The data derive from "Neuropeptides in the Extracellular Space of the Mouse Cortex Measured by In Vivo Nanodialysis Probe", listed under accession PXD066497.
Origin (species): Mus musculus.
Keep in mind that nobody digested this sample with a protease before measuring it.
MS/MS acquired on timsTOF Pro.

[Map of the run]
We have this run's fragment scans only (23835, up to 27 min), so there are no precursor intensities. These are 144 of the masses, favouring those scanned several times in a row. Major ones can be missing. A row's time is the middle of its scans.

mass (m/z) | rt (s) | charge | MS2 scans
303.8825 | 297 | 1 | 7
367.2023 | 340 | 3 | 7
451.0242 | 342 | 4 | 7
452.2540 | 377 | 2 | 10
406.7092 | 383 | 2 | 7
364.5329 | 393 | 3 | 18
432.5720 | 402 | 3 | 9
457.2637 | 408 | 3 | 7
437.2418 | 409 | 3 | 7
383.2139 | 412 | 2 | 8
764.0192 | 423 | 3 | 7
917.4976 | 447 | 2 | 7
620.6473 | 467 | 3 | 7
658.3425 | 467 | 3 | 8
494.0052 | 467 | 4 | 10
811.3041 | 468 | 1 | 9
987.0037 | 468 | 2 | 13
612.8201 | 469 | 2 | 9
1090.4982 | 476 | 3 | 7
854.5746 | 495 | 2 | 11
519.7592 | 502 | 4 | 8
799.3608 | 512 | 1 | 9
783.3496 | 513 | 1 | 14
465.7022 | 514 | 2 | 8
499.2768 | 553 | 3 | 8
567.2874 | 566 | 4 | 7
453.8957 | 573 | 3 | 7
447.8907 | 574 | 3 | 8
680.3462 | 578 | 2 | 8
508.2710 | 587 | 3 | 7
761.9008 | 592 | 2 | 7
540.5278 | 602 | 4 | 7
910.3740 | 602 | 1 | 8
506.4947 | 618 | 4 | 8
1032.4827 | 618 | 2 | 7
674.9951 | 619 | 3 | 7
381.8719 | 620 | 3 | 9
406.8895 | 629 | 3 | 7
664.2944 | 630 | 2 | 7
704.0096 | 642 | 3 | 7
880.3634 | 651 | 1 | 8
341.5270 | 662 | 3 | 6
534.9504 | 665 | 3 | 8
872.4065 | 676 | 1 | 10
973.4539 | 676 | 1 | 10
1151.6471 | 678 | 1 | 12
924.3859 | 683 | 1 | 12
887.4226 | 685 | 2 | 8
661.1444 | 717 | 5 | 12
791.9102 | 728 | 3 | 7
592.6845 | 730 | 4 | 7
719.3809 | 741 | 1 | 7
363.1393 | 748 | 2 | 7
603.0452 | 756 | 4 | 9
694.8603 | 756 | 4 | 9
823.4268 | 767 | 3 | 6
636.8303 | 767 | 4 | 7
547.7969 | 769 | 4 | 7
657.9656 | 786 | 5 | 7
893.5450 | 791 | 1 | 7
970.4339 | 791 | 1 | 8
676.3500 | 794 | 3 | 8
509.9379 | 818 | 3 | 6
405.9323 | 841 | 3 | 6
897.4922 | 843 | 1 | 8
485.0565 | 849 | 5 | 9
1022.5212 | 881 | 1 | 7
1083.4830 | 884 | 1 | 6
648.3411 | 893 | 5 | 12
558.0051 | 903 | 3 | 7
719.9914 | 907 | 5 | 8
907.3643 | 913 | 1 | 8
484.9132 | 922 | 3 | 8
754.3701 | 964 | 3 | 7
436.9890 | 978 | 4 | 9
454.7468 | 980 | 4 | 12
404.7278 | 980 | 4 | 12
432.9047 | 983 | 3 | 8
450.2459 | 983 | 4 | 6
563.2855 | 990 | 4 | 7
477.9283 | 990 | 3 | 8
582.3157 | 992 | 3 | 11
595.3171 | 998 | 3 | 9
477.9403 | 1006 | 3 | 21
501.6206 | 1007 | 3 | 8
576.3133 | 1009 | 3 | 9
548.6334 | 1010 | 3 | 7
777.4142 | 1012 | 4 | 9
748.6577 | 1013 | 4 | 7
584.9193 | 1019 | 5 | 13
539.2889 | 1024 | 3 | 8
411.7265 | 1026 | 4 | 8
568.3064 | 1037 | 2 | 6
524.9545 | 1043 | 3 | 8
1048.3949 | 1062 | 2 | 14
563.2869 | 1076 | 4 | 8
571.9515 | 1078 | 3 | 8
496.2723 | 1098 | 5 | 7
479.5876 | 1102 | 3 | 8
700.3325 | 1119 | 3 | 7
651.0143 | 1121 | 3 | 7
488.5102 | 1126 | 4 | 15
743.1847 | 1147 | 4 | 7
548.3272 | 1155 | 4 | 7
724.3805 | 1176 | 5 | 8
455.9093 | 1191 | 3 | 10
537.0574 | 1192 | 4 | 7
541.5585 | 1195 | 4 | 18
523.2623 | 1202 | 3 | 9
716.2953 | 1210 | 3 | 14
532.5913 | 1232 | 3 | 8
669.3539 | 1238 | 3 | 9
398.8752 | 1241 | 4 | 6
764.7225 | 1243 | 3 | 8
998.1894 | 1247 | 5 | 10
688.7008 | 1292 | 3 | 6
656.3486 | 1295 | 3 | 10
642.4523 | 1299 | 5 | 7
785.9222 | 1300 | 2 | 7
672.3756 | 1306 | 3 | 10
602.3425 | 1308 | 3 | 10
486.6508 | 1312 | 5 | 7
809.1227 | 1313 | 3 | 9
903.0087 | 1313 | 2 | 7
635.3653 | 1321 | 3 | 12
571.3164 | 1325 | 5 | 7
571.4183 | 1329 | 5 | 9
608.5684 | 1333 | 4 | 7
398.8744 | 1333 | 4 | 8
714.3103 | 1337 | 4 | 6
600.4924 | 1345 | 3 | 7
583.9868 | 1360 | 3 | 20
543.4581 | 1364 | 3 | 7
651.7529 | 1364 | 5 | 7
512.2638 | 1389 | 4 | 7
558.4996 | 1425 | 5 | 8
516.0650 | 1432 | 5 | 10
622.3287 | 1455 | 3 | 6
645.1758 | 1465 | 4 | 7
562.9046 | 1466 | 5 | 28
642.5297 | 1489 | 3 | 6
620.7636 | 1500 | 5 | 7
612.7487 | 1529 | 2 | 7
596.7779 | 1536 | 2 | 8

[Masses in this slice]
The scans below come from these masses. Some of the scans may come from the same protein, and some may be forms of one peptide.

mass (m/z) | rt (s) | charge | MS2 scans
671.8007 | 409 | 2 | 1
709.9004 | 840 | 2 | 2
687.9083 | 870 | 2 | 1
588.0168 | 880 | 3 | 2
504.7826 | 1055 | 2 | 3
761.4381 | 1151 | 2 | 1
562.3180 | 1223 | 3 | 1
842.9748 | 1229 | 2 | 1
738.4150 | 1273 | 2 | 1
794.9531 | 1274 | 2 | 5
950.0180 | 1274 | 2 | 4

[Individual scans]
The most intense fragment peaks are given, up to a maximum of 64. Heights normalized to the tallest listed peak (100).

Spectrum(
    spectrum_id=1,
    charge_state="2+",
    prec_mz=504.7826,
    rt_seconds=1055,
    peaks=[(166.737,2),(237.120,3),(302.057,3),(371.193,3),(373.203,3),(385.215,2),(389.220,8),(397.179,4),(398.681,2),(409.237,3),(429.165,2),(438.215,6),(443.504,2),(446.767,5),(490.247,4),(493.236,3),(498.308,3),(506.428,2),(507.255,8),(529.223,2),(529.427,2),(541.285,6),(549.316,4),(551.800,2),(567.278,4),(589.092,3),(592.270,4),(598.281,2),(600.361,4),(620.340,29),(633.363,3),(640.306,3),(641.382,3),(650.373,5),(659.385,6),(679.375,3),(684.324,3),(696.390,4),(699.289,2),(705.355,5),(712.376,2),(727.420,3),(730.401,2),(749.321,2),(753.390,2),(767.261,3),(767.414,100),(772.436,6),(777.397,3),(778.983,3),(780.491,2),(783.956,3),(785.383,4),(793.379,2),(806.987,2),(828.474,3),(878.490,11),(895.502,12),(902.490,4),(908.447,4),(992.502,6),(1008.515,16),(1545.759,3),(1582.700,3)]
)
Peak labels: y2 237.120, y4 507.255, y5 620.340, y6 767.414, y7 895.502, b3 389.220, b6 772.436, y7-17 878.490, b7-17 902.490
Candidates, best first:
- (ac)-AKFIRNFA 98%
Protein: ATP synthase F(0) complex subunit g, mitochondrial (Atp5mg, Q9CPQ8)

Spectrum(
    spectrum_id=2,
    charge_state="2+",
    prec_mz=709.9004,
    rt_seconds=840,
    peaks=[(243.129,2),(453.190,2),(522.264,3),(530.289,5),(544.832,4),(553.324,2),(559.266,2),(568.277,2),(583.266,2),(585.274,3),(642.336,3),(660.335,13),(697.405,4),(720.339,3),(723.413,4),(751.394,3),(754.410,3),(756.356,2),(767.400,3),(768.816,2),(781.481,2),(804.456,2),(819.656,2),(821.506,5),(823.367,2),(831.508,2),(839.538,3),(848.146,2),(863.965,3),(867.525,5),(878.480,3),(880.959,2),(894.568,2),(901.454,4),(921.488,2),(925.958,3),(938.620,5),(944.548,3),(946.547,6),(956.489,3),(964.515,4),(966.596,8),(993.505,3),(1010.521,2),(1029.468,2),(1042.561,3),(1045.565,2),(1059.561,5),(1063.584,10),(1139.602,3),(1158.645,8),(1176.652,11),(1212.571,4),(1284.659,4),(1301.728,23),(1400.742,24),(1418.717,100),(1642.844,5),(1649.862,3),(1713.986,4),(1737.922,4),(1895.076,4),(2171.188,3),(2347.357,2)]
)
Peak labels: y4 453.190, y8 878.480, y10 1063.584, y11 1176.652, b2 243.129, b8 867.525, b9 966.596, b12 1301.728, y10-18 1045.565, y11-18 1158.645, b12-17 1284.659, a8 839.538
Candidates, best first:
- EIIGKRGIVGYDV 99%
Protein: ATP synthase F(0) complex subunit g, mitochondrial (Atp5mg, Q9CPQ8)

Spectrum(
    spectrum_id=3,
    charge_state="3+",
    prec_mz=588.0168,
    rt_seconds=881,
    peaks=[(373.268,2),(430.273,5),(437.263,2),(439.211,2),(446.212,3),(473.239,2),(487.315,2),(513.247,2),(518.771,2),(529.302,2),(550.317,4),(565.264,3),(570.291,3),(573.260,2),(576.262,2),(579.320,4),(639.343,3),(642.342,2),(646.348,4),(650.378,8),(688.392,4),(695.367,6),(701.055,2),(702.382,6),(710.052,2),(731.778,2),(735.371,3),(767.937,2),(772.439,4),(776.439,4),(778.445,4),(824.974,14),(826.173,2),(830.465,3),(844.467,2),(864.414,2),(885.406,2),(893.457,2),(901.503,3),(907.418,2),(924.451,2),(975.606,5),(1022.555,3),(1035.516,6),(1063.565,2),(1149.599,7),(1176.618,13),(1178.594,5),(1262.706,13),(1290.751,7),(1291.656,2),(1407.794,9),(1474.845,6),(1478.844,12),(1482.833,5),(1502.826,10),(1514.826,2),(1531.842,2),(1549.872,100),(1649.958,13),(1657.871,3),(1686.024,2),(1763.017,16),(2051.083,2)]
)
Peak labels: y5 487.315, y6 650.378, y8 778.445, y10 1022.555, y13 1407.794, y14 1478.844, y15 1549.872, y16(2+) 824.974, y16(3+) 550.317, b14(2+) 695.367, b15 1502.826, y15-18 1531.842, a15 1474.845
Candidates, best first:
- IVAAKRTPFGAYGGLLK 99%
Protein: 3-ketoacyl-CoA thiolase, mitochondrial (Acaa2, Q8BWT1)

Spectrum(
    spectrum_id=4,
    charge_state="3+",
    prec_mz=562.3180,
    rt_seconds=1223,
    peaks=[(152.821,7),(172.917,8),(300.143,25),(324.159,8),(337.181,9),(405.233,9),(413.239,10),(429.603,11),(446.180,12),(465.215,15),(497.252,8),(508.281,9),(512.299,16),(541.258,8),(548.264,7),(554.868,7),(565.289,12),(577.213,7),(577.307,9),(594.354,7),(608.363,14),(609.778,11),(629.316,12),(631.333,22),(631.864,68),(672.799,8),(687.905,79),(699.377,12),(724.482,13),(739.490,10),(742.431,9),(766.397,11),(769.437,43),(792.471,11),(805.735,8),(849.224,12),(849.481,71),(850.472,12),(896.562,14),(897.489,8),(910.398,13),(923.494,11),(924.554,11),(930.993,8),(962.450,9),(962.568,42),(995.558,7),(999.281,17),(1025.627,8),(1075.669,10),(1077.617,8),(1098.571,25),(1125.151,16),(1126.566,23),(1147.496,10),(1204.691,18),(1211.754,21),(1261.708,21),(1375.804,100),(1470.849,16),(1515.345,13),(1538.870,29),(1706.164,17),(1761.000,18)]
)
Peak labels: y5 508.281, y7 792.471, y8 849.481, y9 962.568, y10 1075.669, y11 1204.691, y12 1261.708, y13(2+) 687.905, y14(2+) 769.437, y11-17(2+) 594.354, int. IGEI 413.239
Candidates, best first:
- FYIGEIIGKRGIVGY 99%
Protein: ATP synthase F(0) complex subunit g, mitochondrial (Atp5mg, Q9CPQ8)

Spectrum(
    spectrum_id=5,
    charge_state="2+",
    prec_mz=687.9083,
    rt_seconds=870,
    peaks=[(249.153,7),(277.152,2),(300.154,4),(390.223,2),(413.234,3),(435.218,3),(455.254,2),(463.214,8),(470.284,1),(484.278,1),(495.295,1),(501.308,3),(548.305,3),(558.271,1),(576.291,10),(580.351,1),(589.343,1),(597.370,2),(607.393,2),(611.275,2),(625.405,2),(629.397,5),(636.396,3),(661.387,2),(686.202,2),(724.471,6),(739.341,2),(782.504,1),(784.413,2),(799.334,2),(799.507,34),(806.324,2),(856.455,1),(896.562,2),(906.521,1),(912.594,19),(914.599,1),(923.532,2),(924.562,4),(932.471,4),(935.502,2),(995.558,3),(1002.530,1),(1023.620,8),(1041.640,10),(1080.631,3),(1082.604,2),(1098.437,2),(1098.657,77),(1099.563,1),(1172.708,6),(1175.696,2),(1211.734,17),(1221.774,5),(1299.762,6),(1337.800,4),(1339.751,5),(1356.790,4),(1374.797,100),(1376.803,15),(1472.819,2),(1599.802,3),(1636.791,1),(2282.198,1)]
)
Peak labels: y5 501.308, y6 629.397, y8 799.507, y9 912.594, y10 1041.640, y11 1098.657, y12 1211.734, b2 277.152, b4 463.214, b5 576.291, b12 1299.762, y5-17 484.278, y10-18 1023.620, y11-18 1080.631, y12-18(2+) 597.370, a2 249.153, a4 435.218, a5 548.305, precursor 1374.797, int. IGE 300.154, int. IGEI 413.234
Candidates, best first:
- YIGEIIGKRGIVG 99%
Protein: ATP synthase F(0) complex subunit g, mitochondrial (Atp5mg, Q9CPQ8)

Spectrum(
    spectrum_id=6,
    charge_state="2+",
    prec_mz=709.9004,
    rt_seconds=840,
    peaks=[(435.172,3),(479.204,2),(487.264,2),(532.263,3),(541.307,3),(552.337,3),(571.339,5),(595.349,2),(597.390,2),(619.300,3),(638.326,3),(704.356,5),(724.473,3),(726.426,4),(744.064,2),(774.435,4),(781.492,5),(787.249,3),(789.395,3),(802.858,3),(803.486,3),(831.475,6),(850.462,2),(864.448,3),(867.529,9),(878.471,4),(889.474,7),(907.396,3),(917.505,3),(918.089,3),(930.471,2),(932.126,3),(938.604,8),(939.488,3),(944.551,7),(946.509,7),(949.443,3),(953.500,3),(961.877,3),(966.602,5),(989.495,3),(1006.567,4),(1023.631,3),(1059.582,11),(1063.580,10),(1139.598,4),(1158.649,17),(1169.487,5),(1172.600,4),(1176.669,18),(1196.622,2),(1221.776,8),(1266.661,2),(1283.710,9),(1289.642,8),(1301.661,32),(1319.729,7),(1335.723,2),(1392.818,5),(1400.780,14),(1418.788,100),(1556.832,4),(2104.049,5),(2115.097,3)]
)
Same precursor as scan 2 and at about the same time. Shared peaks include scan 2's b8, b9, y8, y10 and y11.
Peak labels: y8 878.471, y9 1006.567, y10 1063.580, y11 1176.669, b8 867.529, b9 966.602, b10 1023.631, y7-18 704.356, y11-18 1158.649, b12-18 1283.710, precursor 1418.788
Candidates, best first:
- EIIGKRGIVGYDV 99%
Protein: ATP synthase F(0) complex subunit g, mitochondrial (Atp5mg, Q9CPQ8)

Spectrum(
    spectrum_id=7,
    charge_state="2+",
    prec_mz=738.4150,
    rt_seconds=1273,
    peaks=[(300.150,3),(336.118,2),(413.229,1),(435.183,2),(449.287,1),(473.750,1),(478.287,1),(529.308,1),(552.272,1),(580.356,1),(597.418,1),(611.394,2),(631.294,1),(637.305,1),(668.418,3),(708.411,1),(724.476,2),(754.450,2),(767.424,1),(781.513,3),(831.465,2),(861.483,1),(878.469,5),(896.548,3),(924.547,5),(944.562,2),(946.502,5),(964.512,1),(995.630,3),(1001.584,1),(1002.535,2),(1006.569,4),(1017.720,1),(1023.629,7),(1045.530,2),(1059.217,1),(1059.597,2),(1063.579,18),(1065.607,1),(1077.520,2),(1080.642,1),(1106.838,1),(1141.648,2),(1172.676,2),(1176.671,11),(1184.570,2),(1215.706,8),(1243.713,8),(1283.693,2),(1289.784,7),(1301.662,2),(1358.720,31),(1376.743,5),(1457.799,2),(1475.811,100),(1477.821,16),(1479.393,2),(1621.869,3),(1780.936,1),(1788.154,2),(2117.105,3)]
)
Compared with scan 2, this peptide measures about 57.03 Da heavier. The peaks in common include scan 2's y8, y10 and y11. Shifted by that mass: scan 2's b2 to 300.150 (b3 here), b8 to 924.547 (b9 here), b9 to 1023.629 (b10 here).
Peak labels: y5 552.272, y8 878.469, y9 1006.569, y10 1063.579, y11 1176.671, b3 300.150, b4 413.229, b7 754.450, b9 924.547, b10 1023.629, b11 1080.642, b12 1243.713, b13 1358.720, y4-18 435.183, b6-18 580.356, a10 995.630, a12 1215.706, precursor 1475.811, int. GYD 336.118
Candidates, best first:
- GEIIGKRGIVGYDV 99%
Protein: ATP synthase F(0) complex subunit g, mitochondrial (Atp5mg, Q9CPQ8)

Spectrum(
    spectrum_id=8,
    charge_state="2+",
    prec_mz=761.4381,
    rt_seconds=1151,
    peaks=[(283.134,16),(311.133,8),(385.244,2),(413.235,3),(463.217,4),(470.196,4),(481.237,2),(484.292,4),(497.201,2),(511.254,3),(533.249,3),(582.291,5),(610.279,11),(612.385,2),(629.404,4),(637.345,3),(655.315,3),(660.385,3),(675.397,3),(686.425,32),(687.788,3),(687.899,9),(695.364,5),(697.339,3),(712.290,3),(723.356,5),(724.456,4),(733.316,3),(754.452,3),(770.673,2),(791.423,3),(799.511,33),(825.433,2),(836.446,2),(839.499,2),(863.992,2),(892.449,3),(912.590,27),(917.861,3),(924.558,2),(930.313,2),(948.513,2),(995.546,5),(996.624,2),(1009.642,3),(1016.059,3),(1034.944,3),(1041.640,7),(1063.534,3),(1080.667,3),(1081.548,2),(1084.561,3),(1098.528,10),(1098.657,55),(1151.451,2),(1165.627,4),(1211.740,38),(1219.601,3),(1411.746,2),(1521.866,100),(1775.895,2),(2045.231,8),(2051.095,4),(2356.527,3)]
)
Relative to scan 5, the neutral mass is about 147.06 Da heavier. The peaks in common include scan 5's y6, y8, y9, y10, y11 and y12. Shifted by that mass: that scan's b4 to 610.279 (b5 here), b5 to 723.356 (b6 here).
Peak labels: y6 629.404, y7 686.425, y8 799.511, y9 912.590, y10 1041.640, y11 1098.657, y12 1211.740, y13(2+) 687.899, b2 311.133, b4 481.237, b5 610.279, b6 723.356, b7 836.446, y5-17 484.292, y6-17 612.385, y11-18 1080.667, a5 582.291, precursor 1521.866, int. IGEI 413.235, int. YIGE 463.217
Candidates, best first:
- FYIGEIIGKRGIVG 99%
Protein: ATP synthase F(0) complex subunit g, mitochondrial (Atp5mg, Q9CPQ8)

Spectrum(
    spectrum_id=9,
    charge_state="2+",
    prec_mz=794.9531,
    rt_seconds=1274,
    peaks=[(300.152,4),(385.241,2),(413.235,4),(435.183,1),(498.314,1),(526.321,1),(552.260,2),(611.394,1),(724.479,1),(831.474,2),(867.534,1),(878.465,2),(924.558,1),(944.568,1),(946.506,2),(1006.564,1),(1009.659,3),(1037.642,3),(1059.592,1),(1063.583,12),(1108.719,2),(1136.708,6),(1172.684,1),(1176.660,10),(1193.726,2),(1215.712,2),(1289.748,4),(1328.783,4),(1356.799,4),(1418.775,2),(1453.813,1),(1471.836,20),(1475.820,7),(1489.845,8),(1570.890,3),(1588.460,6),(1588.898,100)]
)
Relative to scan 7, the neutral mass is about 113.08 Da heavier. Shared peaks include that scan's y5, y8, y9, y10 and y11. Moved by the same mass: that scan's b3 to 413.235 (b4 here), b7 to 867.534 (b8 here), b9 to 1037.642 (b10 here), b10 to 1136.708 (b11 here), b11 to 1193.726 (b12 here).
Peak labels: y5 552.260, y8 878.465, y9 1006.564, y10 1063.583, y11 1176.660, y12 1289.748, y13 1418.775, y14 1475.820, b3 300.152, b4 413.235, b5 526.321, b8 867.534, b9 924.558, b10 1037.642, b11 1136.708, b12 1193.726, b13 1356.799, b14 1471.836, y4-18 435.183, b14-18 1453.813, a4 385.241, a11 1108.719, precursor 1588.898
Candidates, best first:
- IGEIIGKRGIVGYDV 99%
Protein: ATP synthase F(0) complex subunit g, mitochondrial (Atp5mg, Q9CPQ8)

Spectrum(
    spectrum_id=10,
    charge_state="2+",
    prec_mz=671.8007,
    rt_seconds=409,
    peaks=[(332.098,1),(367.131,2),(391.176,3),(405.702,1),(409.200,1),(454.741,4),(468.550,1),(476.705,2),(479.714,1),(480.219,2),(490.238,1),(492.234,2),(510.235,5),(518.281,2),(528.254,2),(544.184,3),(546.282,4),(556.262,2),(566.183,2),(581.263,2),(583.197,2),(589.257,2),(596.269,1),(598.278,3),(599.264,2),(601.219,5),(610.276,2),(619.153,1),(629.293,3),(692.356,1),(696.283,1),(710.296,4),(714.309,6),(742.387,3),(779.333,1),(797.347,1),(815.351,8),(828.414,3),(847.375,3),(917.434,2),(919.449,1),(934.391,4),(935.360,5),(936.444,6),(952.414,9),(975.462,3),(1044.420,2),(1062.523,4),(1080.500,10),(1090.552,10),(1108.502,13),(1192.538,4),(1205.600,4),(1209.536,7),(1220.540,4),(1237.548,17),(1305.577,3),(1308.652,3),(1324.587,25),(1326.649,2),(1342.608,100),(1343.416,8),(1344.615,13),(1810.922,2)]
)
Peak labels: y6 601.219, y7 714.309, y8 815.351, y9 952.414, y9(2+) 476.705, y10 1080.500, y11(2+) 598.278, b4 528.254, b5 629.293, b6 742.387, b10 1108.502, b11 1237.548, y7-18 696.283, y8-18 797.347, y9-18 934.391, y11-18(2+) 589.257, b8-17 919.449, b9-18 975.462, b11-17 1220.540, b11-18(2+) 610.276
Candidates, best first:
- FDKHTLGHGDES 99%
Protein: Ferritin heavy chain (Fth1, P09528)

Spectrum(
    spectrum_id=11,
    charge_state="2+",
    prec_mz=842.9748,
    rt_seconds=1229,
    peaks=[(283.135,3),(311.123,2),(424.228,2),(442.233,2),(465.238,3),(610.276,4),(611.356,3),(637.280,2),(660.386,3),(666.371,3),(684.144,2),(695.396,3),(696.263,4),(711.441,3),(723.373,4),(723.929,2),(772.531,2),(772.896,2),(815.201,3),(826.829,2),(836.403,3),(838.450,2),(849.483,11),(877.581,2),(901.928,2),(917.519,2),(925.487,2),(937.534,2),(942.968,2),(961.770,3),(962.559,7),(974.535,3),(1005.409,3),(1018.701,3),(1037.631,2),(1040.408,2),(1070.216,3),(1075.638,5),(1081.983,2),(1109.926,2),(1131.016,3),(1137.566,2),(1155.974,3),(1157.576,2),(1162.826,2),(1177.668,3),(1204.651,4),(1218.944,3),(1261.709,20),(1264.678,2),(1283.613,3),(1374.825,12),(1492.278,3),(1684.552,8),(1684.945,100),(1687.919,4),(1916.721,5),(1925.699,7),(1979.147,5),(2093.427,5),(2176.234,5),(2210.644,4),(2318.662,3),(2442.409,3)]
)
Same neutral mass as scan 4, in a different charge state and at about the same time. The peaks in common include scan 4's y8, y9 and y12.
Peak labels: y8 849.483, y9 962.559, y12 1261.709, y13 1374.825, b3 424.228, b5 610.276, b6 723.373, b10 1177.668, b13(2+) 723.929, precursor 1684.945
Candidates, best first:
- FYIGEIIGKRGIVGY 99%
Protein: ATP synthase F(0) complex subunit g, mitochondrial (Atp5mg, Q9CPQ8)

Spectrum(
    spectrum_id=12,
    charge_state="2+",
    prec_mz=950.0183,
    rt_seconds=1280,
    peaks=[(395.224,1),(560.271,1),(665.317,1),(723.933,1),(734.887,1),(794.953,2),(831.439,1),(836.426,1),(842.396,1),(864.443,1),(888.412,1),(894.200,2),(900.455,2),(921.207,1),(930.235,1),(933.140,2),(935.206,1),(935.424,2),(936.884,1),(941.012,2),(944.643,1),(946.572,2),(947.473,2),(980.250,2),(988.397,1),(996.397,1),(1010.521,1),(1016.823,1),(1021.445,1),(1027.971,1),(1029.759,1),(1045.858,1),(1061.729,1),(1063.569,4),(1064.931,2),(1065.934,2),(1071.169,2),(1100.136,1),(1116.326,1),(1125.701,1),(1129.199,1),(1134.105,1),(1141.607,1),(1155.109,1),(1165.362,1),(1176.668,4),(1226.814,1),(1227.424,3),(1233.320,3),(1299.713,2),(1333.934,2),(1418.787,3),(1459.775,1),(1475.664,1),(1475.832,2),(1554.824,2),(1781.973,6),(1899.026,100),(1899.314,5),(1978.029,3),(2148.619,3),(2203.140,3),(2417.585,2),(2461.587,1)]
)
Compared with scan 11, the neutral mass is about 214.09 Da heavier. The peaks in common include that scan's b13(2+). Moved by the same mass: scan 11's y8 to 1063.569 (y10 here), y9 to 1176.668 (y11 here).
Peak labels: y10 1063.569, y11 1176.668, y13 1418.787, y14 1475.832, y15(2+) 794.953, b13(2+) 723.933, b16 1781.973, precursor-18(2+) 941.012, precursor 1899.026
Candidates, best first:
- FYIGEIIGKRGIVGYDV 90%
Protein: ATP synthase F(0) complex subunit g, mitochondrial (Atp5mg, Q9CPQ8)

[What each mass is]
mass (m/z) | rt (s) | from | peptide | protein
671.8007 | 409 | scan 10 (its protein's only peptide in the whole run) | FDKHTLGHGDES | Fth1 (rests on one peptide)
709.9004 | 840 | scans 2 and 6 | EIIGKRGIVGYDV | Atp5mg
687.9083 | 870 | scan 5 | YIGEIIGKRGIVG | Atp5mg
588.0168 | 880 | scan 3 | IVAAKRTPFGAYGGLLK | Acaa2
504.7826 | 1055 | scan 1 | (ac)-AKFIRNFA | Atp5mg
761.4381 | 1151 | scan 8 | FYIGEIIGKRGIVG | Atp5mg
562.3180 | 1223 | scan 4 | FYIGEIIGKRGIVGY | Atp5mg
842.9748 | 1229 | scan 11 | FYIGEIIGKRGIVGY | Atp5mg
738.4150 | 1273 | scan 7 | GEIIGKRGIVGYDV | Atp5mg
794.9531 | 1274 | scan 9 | IGEIIGKRGIVGYDV | Atp5mg
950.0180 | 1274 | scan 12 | FYIGEIIGKRGIVGYDV | Atp5mg

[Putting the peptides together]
- Scans 1, 2, 4, 5, 6, 7, 8, 9, 11 and 12: 8 peptides of ATP synthase F(0) complex subunit g, mitochondrial (Atp5mg, Q9CPQ8). These scans cover residues 2-9 and 87-103 of its 103 residues.